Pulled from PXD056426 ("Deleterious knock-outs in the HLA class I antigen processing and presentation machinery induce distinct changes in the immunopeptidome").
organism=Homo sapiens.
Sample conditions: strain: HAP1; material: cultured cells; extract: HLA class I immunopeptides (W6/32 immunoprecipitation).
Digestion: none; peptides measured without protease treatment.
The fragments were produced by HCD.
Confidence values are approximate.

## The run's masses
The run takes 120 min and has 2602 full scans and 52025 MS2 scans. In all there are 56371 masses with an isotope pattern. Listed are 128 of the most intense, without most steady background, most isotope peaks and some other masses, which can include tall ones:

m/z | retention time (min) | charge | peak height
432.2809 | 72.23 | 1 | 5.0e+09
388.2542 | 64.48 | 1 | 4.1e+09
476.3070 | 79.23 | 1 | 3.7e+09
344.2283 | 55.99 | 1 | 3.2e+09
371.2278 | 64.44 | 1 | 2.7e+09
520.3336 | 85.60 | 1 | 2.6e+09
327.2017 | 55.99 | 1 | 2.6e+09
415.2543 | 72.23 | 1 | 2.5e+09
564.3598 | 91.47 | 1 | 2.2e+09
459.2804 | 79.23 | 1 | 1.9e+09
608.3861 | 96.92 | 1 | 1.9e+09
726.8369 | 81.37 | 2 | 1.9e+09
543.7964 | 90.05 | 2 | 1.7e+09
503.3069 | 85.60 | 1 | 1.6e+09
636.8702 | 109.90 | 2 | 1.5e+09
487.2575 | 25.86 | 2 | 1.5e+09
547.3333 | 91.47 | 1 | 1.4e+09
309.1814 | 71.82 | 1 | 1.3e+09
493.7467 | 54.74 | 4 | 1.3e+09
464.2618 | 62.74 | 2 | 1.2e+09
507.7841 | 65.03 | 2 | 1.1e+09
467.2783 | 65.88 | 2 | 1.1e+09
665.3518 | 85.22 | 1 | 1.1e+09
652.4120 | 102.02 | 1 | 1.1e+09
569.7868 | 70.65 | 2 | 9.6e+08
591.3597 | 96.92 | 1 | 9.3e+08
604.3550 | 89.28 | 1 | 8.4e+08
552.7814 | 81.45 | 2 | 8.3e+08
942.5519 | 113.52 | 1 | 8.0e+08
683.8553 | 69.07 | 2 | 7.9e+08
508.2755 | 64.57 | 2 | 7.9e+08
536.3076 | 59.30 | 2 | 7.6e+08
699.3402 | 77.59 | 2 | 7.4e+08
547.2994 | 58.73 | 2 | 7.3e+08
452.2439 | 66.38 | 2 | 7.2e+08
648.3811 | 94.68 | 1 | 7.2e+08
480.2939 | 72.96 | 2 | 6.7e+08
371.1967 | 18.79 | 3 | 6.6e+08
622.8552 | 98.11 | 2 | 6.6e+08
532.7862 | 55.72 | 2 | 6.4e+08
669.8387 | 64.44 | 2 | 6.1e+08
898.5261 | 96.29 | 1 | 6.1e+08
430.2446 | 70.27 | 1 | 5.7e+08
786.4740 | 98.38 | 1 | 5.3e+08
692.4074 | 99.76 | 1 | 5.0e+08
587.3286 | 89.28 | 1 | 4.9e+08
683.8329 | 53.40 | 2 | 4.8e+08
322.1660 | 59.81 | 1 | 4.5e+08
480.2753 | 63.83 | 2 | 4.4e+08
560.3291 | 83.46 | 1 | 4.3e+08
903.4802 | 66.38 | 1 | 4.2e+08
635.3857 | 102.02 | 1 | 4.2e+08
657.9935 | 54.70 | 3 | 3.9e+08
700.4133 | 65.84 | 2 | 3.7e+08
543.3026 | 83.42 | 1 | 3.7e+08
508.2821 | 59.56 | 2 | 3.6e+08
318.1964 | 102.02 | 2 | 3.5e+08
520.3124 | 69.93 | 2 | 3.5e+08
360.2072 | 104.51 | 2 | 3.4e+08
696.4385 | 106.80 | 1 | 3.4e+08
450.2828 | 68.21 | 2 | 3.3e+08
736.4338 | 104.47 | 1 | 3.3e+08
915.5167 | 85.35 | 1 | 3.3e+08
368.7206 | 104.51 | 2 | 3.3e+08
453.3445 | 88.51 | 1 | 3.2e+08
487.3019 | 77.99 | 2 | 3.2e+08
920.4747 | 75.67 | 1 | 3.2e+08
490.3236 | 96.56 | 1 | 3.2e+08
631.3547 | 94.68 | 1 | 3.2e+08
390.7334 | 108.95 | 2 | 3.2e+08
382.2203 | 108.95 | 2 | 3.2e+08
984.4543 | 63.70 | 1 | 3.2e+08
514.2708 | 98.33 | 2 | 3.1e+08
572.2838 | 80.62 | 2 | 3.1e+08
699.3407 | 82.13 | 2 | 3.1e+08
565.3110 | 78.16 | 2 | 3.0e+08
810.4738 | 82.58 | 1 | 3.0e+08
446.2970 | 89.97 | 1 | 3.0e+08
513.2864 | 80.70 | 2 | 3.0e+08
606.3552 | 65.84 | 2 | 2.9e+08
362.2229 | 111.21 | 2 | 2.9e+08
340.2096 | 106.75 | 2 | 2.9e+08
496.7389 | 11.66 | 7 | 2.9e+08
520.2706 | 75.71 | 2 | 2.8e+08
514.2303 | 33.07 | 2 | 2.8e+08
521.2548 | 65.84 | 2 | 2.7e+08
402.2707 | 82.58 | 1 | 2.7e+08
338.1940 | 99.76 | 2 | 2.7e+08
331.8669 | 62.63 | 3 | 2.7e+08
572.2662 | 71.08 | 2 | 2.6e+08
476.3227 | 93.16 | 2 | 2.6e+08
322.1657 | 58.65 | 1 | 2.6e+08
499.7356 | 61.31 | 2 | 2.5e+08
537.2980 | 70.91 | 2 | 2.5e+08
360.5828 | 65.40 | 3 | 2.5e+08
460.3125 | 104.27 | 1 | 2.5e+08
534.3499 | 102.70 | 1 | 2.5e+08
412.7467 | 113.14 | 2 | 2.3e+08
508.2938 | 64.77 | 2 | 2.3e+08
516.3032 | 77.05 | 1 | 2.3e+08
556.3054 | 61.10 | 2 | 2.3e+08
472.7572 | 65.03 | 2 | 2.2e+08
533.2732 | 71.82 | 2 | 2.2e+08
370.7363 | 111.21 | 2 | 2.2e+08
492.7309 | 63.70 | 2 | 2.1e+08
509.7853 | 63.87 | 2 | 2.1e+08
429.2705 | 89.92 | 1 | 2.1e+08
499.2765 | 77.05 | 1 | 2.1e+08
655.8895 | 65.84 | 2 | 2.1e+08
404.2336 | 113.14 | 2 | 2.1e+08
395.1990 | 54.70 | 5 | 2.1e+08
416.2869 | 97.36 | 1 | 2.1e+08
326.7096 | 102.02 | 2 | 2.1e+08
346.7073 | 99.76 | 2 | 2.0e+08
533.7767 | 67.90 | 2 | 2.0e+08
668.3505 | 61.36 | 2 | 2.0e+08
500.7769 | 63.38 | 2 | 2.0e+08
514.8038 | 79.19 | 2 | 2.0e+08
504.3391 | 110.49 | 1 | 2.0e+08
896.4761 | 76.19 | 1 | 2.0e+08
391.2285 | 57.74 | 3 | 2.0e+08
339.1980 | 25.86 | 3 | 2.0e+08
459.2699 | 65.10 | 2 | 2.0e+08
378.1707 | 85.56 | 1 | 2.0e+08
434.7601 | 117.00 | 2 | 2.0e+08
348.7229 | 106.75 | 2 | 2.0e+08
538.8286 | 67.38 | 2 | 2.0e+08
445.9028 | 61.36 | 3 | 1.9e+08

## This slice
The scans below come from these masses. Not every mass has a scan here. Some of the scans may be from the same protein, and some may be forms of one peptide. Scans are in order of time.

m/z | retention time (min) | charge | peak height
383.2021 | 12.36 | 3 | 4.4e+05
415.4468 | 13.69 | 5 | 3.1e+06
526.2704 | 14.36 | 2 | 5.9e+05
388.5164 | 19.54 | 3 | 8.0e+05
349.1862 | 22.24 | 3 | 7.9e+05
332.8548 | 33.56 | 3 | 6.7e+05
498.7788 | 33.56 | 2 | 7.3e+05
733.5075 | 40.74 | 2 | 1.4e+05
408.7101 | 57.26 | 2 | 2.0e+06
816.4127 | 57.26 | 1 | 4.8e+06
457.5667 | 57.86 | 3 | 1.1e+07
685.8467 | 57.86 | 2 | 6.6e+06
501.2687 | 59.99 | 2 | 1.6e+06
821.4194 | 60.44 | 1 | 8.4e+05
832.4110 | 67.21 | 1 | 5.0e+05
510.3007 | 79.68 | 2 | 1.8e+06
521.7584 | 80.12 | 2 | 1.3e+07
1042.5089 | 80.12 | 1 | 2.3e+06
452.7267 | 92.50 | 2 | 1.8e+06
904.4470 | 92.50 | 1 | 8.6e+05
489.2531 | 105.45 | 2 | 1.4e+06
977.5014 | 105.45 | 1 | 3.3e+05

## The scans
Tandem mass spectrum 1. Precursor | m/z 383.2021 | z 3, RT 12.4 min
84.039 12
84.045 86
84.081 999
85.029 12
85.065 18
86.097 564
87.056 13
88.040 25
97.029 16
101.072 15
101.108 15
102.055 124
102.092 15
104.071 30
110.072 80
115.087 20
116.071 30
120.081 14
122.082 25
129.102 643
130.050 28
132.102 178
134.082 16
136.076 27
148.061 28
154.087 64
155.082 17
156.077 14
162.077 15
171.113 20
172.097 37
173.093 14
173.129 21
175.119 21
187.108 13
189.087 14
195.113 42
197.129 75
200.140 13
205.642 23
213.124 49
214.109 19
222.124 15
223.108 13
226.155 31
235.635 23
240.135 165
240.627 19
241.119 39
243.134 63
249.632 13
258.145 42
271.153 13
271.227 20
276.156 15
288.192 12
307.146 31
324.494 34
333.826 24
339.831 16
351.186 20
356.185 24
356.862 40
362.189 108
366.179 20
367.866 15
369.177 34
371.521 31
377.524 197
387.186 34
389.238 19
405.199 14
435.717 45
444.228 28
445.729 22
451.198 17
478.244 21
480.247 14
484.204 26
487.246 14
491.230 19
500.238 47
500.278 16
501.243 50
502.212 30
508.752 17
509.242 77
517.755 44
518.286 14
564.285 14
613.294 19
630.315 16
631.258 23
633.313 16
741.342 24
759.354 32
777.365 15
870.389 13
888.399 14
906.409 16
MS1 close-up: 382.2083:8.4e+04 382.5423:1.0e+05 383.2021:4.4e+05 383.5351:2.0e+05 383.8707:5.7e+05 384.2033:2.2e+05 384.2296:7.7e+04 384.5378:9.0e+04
Peptide call: KEKEDEKEL
Estimated confidence: 0.99
Protein: Remodeling and spacing factor 1 (RSF1, Q96T23)
Interpreted peaks:
84.045 → Imm-E-18
84.081 → Imm-K-17
86.097 → Imm-L/I
88.040 → Imm-D
101.108 → a1
102.055 → Imm-E
132.102 → y1
240.135 → b2-18
241.119 → b2-17
243.134 → y2-18
249.632 → b4-17(2+)
258.145 → b2
307.146 → b5-17(2+)
369.177 → int(EKE-18)
377.524 → p-17(3+)
387.186 → int(EKE)
389.238 → y3
435.717 → b7-17(2+)
444.228 → b7(2+)
445.729 → y7(2+)
500.238 → b8-17(2+)
500.278 → y4-18
501.243 → y8-18(2+)
502.212 → int(EKED)
508.752 → b8(2+)
518.286 → y4
613.294 → b5-17
630.315 → b5
633.313 → y5
741.342 → b6-18
759.354 → b6

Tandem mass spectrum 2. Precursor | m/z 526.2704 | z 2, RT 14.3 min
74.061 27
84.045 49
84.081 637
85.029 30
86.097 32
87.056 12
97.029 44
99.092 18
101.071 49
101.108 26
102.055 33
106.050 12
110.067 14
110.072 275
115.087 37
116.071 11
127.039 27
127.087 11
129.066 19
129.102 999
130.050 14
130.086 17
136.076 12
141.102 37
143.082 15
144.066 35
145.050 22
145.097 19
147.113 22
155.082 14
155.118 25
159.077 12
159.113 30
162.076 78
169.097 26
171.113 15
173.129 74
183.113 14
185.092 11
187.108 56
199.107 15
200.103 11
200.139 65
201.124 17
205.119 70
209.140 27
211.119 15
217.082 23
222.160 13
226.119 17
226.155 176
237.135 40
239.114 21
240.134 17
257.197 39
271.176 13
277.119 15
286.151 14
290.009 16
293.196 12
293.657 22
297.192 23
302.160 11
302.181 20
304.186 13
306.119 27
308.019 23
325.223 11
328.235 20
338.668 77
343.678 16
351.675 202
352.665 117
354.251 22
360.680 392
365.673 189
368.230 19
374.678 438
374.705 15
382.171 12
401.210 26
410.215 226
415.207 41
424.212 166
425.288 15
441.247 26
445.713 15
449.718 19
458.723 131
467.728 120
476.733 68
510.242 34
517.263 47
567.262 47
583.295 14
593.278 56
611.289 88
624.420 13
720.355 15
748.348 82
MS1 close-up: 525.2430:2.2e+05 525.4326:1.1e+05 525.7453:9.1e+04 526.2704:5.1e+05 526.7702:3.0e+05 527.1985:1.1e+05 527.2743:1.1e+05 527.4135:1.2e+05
Peptide call: RESHTHVSV
Estimated confidence: 0.99
Protein: Regulator of nonsense transcripts 2 (UPF2, Q9HAU5)
Interpreted peaks:
74.061 → Imm-T
84.045 → Imm-E-18
102.055 → Imm-E
110.072 → Imm-H
187.108 → y2-18
205.119 → y2
286.151 → b2
304.186 → y3
365.673 → b6-18(2+)
374.678 → b6(2+)
415.207 → b7-18(2+)
424.212 → b7(2+)
441.247 → y4
458.723 → b8-18(2+)
467.728 → b8(2+)
510.242 → b4
517.263 → p-18(2+)
583.295 → a5
593.278 → b5-18
611.289 → b5
720.355 → a6
748.348 → b6

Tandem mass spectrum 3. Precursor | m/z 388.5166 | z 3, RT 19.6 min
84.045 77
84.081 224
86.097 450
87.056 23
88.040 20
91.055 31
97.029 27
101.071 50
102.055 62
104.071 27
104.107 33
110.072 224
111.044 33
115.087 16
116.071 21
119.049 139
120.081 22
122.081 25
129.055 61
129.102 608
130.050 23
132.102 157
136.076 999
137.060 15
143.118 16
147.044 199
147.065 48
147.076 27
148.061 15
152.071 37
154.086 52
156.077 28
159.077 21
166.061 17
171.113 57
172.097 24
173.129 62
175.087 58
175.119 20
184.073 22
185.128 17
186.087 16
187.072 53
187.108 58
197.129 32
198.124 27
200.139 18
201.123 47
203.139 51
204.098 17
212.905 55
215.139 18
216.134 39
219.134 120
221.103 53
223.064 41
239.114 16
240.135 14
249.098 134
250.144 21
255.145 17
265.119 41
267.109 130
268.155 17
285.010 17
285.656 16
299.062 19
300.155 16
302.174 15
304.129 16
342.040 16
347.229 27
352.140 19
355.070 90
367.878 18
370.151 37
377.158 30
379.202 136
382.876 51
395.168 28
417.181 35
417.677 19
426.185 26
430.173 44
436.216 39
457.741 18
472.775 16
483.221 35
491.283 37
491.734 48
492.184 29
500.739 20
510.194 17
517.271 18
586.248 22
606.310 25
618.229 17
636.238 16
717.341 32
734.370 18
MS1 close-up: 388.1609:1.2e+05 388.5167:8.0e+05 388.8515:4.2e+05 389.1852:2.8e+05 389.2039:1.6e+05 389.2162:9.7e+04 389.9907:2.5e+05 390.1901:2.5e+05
Peptide call: YEHQDGSKSL
Estimated confidence: 0.99
Protein: Serine/threonine-protein kinase DCLK1 (DCLK1, O15075)
Interpreted peaks:
84.045 → Imm-E-18
84.081 → Imm-K-17
86.097 → Imm-L/I
88.040 → Imm-D
101.071 → Imm-Q
102.055 → Imm-E
110.072 → Imm-H
132.102 → y1
136.076 → Imm-Y
201.123 → y2-18
219.134 → y2
265.119 → a2
347.229 → y3
377.158 → int(EHQ-18)
395.168 → int(EHQ)
430.173 → b3
436.216 → y8(2+)
491.283 → y5
491.734 → y9-18(2+)
500.739 → y9(2+)
510.194 → int(EHQD)
606.310 → y6
717.341 → y7-17
734.370 → y7

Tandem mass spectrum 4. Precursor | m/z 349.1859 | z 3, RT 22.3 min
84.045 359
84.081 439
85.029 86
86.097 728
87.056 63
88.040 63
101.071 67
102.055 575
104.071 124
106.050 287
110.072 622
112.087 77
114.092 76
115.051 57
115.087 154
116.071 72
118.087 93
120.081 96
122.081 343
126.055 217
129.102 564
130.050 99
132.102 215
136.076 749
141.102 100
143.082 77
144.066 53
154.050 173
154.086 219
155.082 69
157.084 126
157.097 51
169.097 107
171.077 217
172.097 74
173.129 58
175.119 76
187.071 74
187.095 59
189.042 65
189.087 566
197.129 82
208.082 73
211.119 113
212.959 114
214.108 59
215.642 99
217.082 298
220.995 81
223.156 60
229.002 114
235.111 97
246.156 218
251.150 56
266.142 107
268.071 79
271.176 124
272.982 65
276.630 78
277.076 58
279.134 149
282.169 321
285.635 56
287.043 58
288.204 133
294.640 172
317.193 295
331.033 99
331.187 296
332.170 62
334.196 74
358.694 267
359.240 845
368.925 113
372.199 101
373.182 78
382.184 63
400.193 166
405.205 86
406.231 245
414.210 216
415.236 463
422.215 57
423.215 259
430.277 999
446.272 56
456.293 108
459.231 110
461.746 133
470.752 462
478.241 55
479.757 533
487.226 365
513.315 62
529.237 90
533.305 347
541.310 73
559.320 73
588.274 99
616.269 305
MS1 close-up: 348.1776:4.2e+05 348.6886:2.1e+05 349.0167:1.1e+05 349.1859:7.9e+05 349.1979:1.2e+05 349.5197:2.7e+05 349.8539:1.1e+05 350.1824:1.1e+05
Peptide call: SERGGEAARL
Estimated confidence: 0.99
Protein: Transcription intermediary factor 1-alpha (TRIM24, O15164)
Interpreted peaks:
84.045 → Imm-E-18
86.097 → Imm-L/I
102.055 → Imm-E
112.087 → Imm-R-17
114.092 → y1-18
132.102 → y1
187.095 → b3(2+)
189.087 → a2
215.642 → y4(2+)
217.082 → b2
235.111 → b5-18(2+)
271.176 → y2-17
288.204 → y2
359.240 → y3
373.182 → b3
400.193 → int(ERGG)
406.231 → y8-18(2+)
415.236 → y8(2+)
430.277 → y4
459.231 → a5
470.752 → y9-18(2+)
479.757 → y9(2+)
487.226 → b5
541.310 → y5-18
559.320 → y5
588.274 → a6
616.269 → b6

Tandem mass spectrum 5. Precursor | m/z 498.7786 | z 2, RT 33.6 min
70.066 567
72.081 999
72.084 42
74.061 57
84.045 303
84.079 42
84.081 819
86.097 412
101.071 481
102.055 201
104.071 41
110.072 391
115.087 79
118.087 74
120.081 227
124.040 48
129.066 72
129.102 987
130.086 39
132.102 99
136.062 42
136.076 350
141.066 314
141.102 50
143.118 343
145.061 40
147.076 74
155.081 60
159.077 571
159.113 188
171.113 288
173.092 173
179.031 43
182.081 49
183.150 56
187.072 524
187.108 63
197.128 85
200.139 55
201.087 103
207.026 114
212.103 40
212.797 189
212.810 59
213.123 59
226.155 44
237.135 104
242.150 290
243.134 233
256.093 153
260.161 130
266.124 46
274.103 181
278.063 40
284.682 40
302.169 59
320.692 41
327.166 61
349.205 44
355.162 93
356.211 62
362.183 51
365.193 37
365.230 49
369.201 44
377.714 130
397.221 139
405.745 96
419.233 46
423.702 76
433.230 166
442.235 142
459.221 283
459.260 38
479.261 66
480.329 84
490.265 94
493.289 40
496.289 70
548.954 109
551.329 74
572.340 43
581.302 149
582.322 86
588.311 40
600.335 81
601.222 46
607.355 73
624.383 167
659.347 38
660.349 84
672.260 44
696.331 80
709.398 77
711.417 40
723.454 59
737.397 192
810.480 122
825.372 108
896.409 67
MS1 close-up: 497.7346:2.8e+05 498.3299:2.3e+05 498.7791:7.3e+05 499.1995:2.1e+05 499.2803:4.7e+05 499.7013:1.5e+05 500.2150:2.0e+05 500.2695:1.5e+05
Peptide call: GESVKVHQL
Estimated confidence: 0.99
Protein: Regulator of nonsense transcripts 2 (UPF2, Q9HAU5)
Interpreted peaks:
72.081 → Imm-V
84.045 → Imm-E-18
84.081 → Imm-K-17
86.097 → Imm-L/I
101.071 → Imm-Q
102.055 → Imm-E
110.072 → Imm-H
132.102 → y1
159.077 → a2
187.072 → b2
242.150 → y2-18
243.134 → y2-17
256.093 → b3-18
260.161 → y2
274.103 → b3
355.162 → b4-18
365.193 → int(VHQ)
365.230 → int(KVH)
369.201 → b7(2+)
397.221 → y3
405.745 → y7(2+)
433.230 → b8(2+)
479.261 → y4-17
490.265 → p-17(2+)
493.289 → int(KVHQ)
496.289 → y4
572.340 → a6
582.322 → b6-18
600.335 → b6
607.355 → y5-17
624.383 → y5
709.398 → a7
723.454 → y6
737.397 → b7
810.480 → y7

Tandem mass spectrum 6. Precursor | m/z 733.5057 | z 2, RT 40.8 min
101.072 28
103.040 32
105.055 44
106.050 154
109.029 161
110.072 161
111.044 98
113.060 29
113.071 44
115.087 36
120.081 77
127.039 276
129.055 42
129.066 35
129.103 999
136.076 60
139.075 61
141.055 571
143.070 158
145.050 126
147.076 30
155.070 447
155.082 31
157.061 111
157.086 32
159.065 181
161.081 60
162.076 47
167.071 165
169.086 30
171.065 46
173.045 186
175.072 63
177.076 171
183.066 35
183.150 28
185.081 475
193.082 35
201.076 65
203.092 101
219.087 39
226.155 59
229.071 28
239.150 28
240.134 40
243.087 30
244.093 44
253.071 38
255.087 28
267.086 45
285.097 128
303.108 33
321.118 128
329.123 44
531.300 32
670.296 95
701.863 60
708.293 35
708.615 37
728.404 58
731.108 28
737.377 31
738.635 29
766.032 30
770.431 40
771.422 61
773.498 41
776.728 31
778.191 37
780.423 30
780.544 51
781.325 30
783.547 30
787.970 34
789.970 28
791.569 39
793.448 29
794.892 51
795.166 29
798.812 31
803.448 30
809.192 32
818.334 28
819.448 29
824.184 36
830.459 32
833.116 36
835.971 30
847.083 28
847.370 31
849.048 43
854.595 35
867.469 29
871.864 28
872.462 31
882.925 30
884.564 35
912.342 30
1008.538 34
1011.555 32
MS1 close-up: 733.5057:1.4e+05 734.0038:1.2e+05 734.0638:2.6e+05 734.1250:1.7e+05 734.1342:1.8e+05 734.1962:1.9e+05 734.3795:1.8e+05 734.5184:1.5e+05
Peptide call: no confident match

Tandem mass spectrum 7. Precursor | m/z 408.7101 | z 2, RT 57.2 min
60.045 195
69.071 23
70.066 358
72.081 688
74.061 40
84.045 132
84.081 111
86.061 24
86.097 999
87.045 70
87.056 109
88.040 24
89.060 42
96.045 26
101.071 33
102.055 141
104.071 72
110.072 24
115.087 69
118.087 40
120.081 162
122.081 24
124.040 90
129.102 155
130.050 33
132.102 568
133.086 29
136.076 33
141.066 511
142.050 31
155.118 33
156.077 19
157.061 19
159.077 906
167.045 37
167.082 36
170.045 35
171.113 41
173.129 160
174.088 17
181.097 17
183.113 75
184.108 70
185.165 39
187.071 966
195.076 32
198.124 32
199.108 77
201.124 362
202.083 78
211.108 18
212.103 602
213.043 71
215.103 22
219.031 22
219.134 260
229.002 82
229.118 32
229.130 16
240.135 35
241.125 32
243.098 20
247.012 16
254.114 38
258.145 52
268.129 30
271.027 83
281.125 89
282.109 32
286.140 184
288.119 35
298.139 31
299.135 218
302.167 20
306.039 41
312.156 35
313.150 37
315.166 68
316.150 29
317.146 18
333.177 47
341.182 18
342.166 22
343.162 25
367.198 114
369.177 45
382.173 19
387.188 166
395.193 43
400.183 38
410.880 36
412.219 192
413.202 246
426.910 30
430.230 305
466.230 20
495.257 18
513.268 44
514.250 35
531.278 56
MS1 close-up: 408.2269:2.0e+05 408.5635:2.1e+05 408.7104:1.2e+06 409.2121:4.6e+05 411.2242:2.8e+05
Peptide call: GEVTPNSL
Estimated confidence: 0.99
Protein: Ankyrin repeat and KH domain-containing protein 1 (ANKHD1, Q8IWZ3)
Interpreted peaks:
60.045 → Imm-S
70.066 → Imm-P
72.081 → Imm-V
74.061 → Imm-T
84.045 → Imm-E-18
86.097 → Imm-L/I
87.056 → Imm-N
102.055 → Imm-E
132.102 → y1
159.077 → a2
171.113 → int(TP-28)
174.088 → int(NS-28)
181.097 → int(TP-18)
184.108 → int(PN-28)
187.071 → b2
199.108 → int(TP)
201.124 → y2-18
202.083 → int(NS)
211.108 → int(EV-18)
212.103 → int(PN)
219.134 → y2
229.118 → int(EV)
258.145 → a3
268.129 → b3-18
281.125 → int(PNS-18)
286.140 → b3
299.135 → int(PNS)
313.150 → int(TPN)
315.166 → y3-18
316.150 → y3-17
333.177 → y3
369.177 → b4-18
387.188 → b4
400.183 → int(TPNS)
412.219 → y4-18
413.202 → y4-17
430.230 → y4
466.230 → b5-18
513.268 → y5-18
514.250 → y5-17
531.278 → y5

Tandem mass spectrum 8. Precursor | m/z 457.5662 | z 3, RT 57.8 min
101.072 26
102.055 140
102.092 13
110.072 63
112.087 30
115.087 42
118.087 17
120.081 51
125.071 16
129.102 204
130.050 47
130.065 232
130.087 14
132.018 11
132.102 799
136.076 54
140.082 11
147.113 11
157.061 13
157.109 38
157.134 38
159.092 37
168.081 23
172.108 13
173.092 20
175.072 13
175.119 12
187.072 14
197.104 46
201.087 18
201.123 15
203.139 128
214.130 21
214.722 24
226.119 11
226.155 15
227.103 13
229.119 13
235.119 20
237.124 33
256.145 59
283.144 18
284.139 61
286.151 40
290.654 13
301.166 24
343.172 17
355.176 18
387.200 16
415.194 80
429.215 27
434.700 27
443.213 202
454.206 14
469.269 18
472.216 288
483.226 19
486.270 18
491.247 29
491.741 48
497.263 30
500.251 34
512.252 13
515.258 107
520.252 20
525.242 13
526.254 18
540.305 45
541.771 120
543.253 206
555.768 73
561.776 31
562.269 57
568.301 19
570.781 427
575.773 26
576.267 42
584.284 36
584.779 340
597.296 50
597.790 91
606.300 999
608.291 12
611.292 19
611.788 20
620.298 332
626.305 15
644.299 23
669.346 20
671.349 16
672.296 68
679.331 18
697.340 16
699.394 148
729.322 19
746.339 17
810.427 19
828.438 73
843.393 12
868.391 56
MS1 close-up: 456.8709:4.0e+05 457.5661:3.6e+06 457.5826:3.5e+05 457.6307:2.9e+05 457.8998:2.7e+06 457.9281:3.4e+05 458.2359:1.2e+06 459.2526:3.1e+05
Peptide call: REEGAEGRPWAL
Estimated confidence: 0.99
Protein: Kinesin-like protein KIF22 (KIF22, Q14807)
Interpreted peaks:
102.055 → Imm-E
112.087 → Imm-R-17
132.102 → y1
159.092 → Imm-W
173.092 → int(AE-28)
187.072 → int(EG)
201.087 → int(AE)
203.139 → y2
214.130 → int(GR)
256.145 → int(PW-28)
284.139 → int(PW)
286.151 → b2
343.172 → int(EGR)
355.176 → int(PWA)
387.200 → a3
415.194 → b3
434.700 → b8-17(2+)
443.213 → b8(2+)
454.206 → b4-18
472.216 → b4
483.226 → b9-17(2+)
486.270 → y4
491.741 → b9(2+)
497.263 → int(GRPW)
515.258 → a5
525.242 → b5-18
543.253 → b5
575.773 → b10-18(2+)
576.267 → b10-17(2+)
584.779 → b10(2+)
611.292 → b11-18(2+)
611.788 → b11-17(2+)
620.298 → b11(2+)
644.299 → a6
672.296 → b6
699.394 → y6
729.322 → b7
810.427 → y7-18
828.438 → y7
868.391 → b8-17

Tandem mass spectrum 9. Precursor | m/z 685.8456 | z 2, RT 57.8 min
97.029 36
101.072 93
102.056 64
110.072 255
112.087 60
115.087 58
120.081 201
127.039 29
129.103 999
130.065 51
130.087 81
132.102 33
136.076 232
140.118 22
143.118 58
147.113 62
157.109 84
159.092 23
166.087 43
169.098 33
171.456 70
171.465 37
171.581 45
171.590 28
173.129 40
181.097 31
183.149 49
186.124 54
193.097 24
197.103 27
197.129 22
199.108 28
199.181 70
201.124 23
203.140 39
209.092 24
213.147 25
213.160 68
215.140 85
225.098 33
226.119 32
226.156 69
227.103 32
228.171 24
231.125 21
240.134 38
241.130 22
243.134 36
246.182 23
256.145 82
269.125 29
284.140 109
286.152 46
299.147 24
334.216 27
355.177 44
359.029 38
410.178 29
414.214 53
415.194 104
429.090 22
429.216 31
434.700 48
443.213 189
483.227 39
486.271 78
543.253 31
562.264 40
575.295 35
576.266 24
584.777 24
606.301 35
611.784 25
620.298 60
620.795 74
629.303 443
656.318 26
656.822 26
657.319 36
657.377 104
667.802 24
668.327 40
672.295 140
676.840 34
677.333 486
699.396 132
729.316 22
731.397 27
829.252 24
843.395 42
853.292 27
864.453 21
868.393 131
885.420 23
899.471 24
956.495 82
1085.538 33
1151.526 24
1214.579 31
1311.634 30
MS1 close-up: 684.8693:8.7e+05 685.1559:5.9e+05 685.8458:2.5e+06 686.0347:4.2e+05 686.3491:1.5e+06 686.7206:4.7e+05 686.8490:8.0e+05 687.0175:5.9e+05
The same neutral mass as scan 8, in a different charge state and at about the same time. The peaks in common include scan 8's b7, b8(2+), b10(2+), b11(2+), y1, y2, y4 and y6.
Peptide call: REEGAEGRPWAL
Estimated confidence: 0.99
Protein: Kinesin-like protein KIF22 (KIF22, Q14807)
Interpreted peaks:
102.056 → Imm-E
112.087 → Imm-R-17
132.102 → y1
159.092 → Imm-W
203.140 → y2
269.125 → b2-17
286.152 → b2
355.177 → int(PWA)
415.194 → b3
434.700 → b8-17(2+)
443.213 → b8(2+)
483.227 → b9-17(2+)
486.271 → y4
543.253 → b5
576.266 → b10-17(2+)
584.777 → b10(2+)
611.784 → b11-17(2+)
620.298 → b11(2+)
620.795 → b11(2+) isotope
672.295 → b6
676.840 → p-18(2+)
677.333 → p-17(2+)
699.396 → y6
729.316 → b7
868.393 → b8-17
885.420 → b8
899.471 → y8
956.495 → y9
1085.538 → y10
1151.526 → b10-17
1214.579 → y11

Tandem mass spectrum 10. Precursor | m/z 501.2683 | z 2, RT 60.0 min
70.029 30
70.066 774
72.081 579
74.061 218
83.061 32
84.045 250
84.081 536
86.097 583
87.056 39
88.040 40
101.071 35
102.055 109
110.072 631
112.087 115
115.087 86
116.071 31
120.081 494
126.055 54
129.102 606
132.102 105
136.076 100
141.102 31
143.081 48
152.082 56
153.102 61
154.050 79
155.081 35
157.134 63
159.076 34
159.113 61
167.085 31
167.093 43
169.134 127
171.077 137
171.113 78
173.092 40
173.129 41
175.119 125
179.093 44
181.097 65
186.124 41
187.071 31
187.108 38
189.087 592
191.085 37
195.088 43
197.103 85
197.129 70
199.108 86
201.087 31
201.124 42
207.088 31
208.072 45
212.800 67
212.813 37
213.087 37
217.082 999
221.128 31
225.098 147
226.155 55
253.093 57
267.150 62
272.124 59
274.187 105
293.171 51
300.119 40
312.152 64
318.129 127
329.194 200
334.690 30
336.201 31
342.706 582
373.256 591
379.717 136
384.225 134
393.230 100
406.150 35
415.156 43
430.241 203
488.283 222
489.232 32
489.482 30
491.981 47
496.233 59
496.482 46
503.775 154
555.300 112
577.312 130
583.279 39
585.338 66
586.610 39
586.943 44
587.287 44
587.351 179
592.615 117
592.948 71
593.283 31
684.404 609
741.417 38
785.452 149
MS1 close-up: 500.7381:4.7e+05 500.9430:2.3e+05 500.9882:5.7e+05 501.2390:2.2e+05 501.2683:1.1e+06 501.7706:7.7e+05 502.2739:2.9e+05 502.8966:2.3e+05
Peptide call: SETPVDVRV
Estimated confidence: 0.99
Protein: Amyloid beta precursor like protein 2 (APLP2, Q06481)
Interpreted peaks:
70.066 → Imm-P
72.081 → Imm-V
74.061 → Imm-T
84.045 → Imm-E-18
88.040 → Imm-D
102.055 → Imm-E
112.087 → Imm-R-17
169.134 → int(PV-28)
171.113 → int(TP-28)
181.097 → int(TP-18)
189.087 → a2
197.129 → int(PV)
199.108 → int(TP)
217.082 → b2
274.187 → y2
300.119 → b3-18
318.129 → b3
342.706 → y6(2+)
373.256 → y3
384.225 → y7-18(2+)
393.230 → y7(2+)
488.283 → y4
587.351 → y5
684.404 → y6
785.452 → y7

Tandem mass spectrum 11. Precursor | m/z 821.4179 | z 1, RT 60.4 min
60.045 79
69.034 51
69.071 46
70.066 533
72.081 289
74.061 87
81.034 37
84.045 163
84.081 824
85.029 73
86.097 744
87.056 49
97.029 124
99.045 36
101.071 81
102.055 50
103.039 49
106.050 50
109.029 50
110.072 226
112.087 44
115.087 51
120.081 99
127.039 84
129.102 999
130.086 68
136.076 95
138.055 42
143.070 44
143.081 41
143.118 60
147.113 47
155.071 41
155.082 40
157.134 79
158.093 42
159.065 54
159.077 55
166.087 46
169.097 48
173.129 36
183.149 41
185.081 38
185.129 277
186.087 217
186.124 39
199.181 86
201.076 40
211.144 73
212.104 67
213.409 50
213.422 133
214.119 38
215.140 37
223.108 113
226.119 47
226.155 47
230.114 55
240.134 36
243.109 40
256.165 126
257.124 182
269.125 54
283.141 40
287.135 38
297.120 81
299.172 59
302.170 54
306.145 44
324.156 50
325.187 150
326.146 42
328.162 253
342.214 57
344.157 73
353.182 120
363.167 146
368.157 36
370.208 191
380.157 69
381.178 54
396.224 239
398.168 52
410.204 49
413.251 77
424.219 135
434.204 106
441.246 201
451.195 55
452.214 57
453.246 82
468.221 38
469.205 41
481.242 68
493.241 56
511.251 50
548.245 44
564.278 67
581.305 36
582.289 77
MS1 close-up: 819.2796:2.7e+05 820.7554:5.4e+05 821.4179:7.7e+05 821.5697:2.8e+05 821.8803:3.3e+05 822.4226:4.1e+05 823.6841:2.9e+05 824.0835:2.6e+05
Peptide call: LAANAGTGF
Estimated confidence: 0.99
Protein: Amyloid beta precursor like protein 2 (APLP2, Q06481)
Interpreted peaks:
74.061 → Imm-T
86.097 → Imm-L/I
87.056 → Imm-N
120.081 → Imm-F
157.134 → a2
166.087 → y1
185.129 → b2
212.104 → int(AGT-18)
223.108 → y2
230.114 → int(AGT)
243.109 → int(NAG)
256.165 → b3
257.124 → int(AAN)
287.135 → int(AGTG)
306.145 → y3-18
324.156 → y3
328.162 → int(AANA)
342.214 → a4
344.157 → int(NAGT)
353.182 → b4-17
363.167 → y4-18
370.208 → b4
381.178 → y4
413.251 → a5
424.219 → b5-17
434.204 → y5-18
441.246 → b5
452.214 → y5
481.242 → b6-17
548.245 → y6-18
581.305 → b7-18
582.289 → b7-17

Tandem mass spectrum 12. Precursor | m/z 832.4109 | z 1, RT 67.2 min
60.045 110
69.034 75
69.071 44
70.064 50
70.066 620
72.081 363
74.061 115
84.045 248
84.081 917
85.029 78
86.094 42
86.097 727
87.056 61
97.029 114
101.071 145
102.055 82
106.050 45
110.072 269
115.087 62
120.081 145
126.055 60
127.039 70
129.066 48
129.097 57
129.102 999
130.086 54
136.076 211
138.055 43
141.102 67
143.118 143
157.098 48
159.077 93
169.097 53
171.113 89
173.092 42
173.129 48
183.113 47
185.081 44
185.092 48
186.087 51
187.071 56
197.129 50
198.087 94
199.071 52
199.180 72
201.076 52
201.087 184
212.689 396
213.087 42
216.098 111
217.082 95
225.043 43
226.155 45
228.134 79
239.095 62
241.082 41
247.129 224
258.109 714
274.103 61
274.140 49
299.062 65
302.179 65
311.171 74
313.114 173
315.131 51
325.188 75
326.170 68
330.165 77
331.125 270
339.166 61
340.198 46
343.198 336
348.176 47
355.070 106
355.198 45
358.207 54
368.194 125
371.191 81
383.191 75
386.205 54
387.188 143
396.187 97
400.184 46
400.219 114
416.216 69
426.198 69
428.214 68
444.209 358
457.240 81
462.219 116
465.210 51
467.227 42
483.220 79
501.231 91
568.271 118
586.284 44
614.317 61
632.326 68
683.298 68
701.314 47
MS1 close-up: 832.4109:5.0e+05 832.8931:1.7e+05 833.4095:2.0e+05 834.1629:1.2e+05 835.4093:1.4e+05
Peptide call: AEGLGGTDL
Estimated confidence: 0.99
Protein: von Willebrand factor A domain-containing protein 5B2 (VWA5B2, Q8N398)
Interpreted peaks:
74.061 → Imm-T
84.045 → Imm-E-18
86.097 → Imm-L/I
102.055 → Imm-E
173.092 → a2
198.087 → int(GGT-18)
201.087 → b2
216.098 → int(GGT)
228.134 → int(GLG)
247.129 → y2
258.109 → b3
274.103 → int(GTD)
330.165 → y3-18
331.125 → int(GGTD)
343.198 → a4
348.176 → y3
371.191 → b4
387.188 → y4-18
400.219 → a5
428.214 → b5
444.209 → y5-18
462.219 → y5
467.227 → b6-18
568.271 → b7-18
586.284 → b7
614.317 → y7-18
632.326 → y7
683.298 → b8-18
701.314 → b8

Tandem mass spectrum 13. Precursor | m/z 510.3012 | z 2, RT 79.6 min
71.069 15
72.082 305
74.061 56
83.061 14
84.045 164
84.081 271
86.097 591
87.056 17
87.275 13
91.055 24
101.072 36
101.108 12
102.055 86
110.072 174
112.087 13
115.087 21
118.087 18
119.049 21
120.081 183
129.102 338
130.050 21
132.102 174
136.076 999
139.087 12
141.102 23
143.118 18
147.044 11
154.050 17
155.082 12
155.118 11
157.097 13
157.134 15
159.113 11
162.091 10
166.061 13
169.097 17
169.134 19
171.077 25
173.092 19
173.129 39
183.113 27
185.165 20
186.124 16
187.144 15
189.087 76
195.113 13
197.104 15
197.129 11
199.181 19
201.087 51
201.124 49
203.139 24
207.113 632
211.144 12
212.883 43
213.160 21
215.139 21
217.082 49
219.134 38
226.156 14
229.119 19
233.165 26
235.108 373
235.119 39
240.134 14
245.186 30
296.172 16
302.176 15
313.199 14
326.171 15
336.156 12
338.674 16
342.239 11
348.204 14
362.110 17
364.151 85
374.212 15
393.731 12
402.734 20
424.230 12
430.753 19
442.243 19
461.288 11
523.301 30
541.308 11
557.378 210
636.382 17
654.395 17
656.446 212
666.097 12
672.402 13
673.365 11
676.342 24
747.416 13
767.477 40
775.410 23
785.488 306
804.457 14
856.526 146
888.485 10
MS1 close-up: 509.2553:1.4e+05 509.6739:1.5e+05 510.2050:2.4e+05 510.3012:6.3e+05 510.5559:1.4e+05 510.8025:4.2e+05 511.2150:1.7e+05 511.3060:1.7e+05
Peptide call: YAEVGRVLL
Estimated confidence: 0.99
Protein: Ankyrin repeat and KH domain-containing protein 1 (ANKHD1, Q8IWZ3) (or a close relative)
Interpreted peaks:
72.082 → Imm-V
84.045 → Imm-E-18
86.097 → Imm-L/I
102.055 → Imm-E
112.087 → Imm-R-17
129.102 → int(VG-28)
132.102 → y1
136.076 → Imm-Y
157.097 → int(VG)
173.092 → int(AE-28)
185.165 → int(VL-28)
201.087 → int(AE)
201.124 → int(EV-28)
207.113 → a2
213.160 → int(VL)
229.119 → int(EV)
235.108 → b2
245.186 → y2
313.199 → int(VGR)
336.156 → a3
338.674 → b6(2+)
364.151 → b3
442.243 → int(EVGR)
557.378 → y5
656.446 → y6
676.342 → b6
747.416 → a7
767.477 → y7-18
775.410 → b7
785.488 → y7
856.526 → y8

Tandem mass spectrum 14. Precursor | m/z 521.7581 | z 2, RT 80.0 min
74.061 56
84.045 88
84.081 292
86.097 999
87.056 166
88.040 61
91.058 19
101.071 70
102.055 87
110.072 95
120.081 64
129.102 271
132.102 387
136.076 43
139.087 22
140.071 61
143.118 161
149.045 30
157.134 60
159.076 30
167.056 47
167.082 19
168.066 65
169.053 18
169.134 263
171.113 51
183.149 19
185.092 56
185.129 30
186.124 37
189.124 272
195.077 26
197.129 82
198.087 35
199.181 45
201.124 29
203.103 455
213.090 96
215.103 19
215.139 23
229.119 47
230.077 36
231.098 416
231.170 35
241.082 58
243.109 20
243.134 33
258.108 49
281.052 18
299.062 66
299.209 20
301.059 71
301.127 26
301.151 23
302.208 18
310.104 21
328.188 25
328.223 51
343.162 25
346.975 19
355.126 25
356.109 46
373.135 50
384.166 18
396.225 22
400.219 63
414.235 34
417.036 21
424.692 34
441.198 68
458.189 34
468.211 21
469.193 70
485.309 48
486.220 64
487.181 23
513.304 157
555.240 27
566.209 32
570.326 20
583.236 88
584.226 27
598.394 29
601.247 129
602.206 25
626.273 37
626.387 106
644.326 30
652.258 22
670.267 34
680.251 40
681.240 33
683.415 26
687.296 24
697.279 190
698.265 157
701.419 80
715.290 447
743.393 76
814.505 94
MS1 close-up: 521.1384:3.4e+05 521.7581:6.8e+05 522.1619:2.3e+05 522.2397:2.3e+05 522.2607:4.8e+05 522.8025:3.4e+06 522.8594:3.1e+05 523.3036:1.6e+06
Peptide call: QEDLDNPVL
Estimated confidence: 0.99
Protein: Ankyrin repeat and KH domain-containing protein 1 (ANKHD1, Q8IWZ3)
Interpreted peaks:
84.045 → Imm-E-18
86.097 → Imm-L/I
87.056 → Imm-N
88.040 → Imm-D
101.071 → a1
102.055 → Imm-E
132.102 → y1
231.170 → y2
241.082 → b2-17
258.108 → b2
328.223 → y3
343.162 → int(LDN)
355.126 → b3-18
356.109 → b3-17
373.135 → b3
458.189 → int(DLDN)
468.211 → b4-18
469.193 → b4-17
486.220 → b4
583.236 → b5-18
584.226 → b5-17
601.247 → b5
687.296 → a6
697.279 → b6-18
698.265 → b6-17
715.290 → b6

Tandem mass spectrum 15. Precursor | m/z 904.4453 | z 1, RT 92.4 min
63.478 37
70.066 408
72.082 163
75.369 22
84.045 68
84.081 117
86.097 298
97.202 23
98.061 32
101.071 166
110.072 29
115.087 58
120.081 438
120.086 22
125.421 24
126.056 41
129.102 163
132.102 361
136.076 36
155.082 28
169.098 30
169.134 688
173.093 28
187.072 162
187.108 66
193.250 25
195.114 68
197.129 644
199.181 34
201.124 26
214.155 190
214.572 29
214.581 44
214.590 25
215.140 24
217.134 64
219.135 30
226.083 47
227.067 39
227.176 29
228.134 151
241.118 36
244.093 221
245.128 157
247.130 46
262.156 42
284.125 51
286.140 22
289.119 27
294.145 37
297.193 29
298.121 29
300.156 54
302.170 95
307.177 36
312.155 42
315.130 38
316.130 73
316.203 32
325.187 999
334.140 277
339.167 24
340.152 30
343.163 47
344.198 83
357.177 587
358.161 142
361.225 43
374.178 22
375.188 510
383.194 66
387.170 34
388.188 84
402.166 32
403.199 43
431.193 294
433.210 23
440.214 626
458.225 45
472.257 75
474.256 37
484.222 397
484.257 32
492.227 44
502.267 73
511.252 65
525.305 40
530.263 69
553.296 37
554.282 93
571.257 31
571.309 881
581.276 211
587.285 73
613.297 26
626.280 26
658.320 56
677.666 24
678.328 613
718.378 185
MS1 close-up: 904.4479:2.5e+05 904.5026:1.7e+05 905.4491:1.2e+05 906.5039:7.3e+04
Peptide call: GEFPVQDL
Estimated confidence: 0.99
Protein: MAP kinase-activating death domain protein (MADD, Q8WXG6)
Interpreted peaks:
70.066 → Imm-P
72.082 → Imm-V
84.045 → Imm-E-18
86.097 → Imm-L/I
101.071 → Imm-Q
120.081 → Imm-F
132.102 → y1
187.072 → b2
247.130 → y2
325.187 → int(PVQ)
334.140 → b3
343.163 → int(VQD)
344.198 → int(FPV)
357.177 → y3-18
375.188 → y3
403.199 → a4
431.193 → b4
440.214 → int(PVQD)
472.257 → int(FPVQ)
474.256 → y4
502.267 → a5
530.263 → b5
553.296 → y5-18
554.282 → y5-17
571.309 → y5
658.320 → b6
718.378 → y6

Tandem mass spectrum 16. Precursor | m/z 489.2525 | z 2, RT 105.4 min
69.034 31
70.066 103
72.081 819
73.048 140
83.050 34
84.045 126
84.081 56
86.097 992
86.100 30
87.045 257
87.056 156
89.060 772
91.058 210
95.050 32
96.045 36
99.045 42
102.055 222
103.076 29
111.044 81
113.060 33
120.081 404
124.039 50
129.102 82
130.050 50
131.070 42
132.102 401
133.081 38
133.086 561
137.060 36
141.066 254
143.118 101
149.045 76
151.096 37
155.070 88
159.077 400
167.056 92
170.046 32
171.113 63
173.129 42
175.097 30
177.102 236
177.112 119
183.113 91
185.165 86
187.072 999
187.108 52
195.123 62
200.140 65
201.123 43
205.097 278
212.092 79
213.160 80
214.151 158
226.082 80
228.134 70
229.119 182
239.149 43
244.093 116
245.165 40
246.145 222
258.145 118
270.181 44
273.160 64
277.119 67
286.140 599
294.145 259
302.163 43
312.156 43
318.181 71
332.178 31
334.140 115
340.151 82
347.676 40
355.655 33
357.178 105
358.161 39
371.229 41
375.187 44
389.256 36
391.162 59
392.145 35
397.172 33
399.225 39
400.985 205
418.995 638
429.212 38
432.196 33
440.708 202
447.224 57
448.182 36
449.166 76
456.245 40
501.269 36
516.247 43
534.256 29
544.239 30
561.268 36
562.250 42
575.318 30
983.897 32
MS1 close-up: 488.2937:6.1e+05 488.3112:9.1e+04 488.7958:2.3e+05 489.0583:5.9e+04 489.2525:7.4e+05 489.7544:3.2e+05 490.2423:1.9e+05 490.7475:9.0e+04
Peptide call: GEVLGFENL
Estimated confidence: 0.99
Protein: Importin-9 (IPO9, Q96P70)
Interpreted peaks:
72.081 → Imm-V
84.045 → Imm-E-18
86.097 → Imm-L/I
87.056 → Imm-N
102.055 → Imm-E
120.081 → Imm-F
132.102 → y1
159.077 → a2
187.072 → b2
228.134 → y2-18
229.119 → y2-17
246.145 → y2
258.145 → a3
270.181 → int(VLG)
286.140 → b3
318.181 → int(LGF)
334.140 → int(GFE)
357.178 → y3-18
358.161 → y3-17
371.229 → a4
375.187 → y3
391.162 → int(FEN)
399.225 → b4
447.224 → int(LGFE)
448.182 → int(GFEN)
456.245 → b5
561.268 → y5-18
562.250 → y5-17

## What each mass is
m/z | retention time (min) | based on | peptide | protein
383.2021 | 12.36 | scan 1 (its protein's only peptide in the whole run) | KEKEDEKEL | RSF1 (rests on one peptide)
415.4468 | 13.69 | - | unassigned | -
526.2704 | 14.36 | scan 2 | RESHTHVSV | UPF2
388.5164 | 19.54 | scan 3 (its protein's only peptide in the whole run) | YEHQDGSKSL | DCLK1 (rests on one peptide)
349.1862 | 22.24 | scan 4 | SERGGEAARL | TRIM24
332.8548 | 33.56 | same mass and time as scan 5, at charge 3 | GESVKVHQL | UPF2
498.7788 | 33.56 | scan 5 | GESVKVHQL | UPF2
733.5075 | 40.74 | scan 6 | unassigned | -
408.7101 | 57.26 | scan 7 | GEVTPNSL | ANKHD1
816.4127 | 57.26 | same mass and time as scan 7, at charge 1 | GEVTPNSL | ANKHD1
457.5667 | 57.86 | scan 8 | REEGAEGRPWAL | KIF22
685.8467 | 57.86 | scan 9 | REEGAEGRPWAL | KIF22
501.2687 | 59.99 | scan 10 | SETPVDVRV | APLP2
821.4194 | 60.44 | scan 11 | LAANAGTGF | APLP2
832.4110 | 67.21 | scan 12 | AEGLGGTDL | VWA5B2
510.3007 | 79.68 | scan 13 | YAEVGRVLL | ANKHD1 (or a close relative)
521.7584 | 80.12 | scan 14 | QEDLDNPVL | ANKHD1
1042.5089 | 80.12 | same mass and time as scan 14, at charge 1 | QEDLDNPVL | ANKHD1
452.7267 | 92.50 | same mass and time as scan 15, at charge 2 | GEFPVQDL | MADD
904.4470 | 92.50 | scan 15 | GEFPVQDL | MADD
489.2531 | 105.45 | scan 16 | GEVLGFENL | IPO9
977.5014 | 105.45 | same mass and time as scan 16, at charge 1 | GEVLGFENL | IPO9

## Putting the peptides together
- Scans 2 and 5: 2 peptides of Regulator of nonsense transcripts 2 (UPF2, Q9HAU5). These scans cover residues 299-307 and 1130-1138 of its 1272 residues.
- Scans 7, 13 and 14: 3 peptides of Ankyrin repeat and KH domain-containing protein 1 (ANKHD1, Q8IWZ3). These scans cover residues 110-118, 1269-1277 and 1650-1657 of its 2542 residues. 1 of the peptides could also come from a close relative.
- Scans 10 and 11: 2 peptides of Amyloid beta precursor like protein 2 (APLP2, Q06481). These scans cover residues 37-45 and 580-588 of its 763 residues.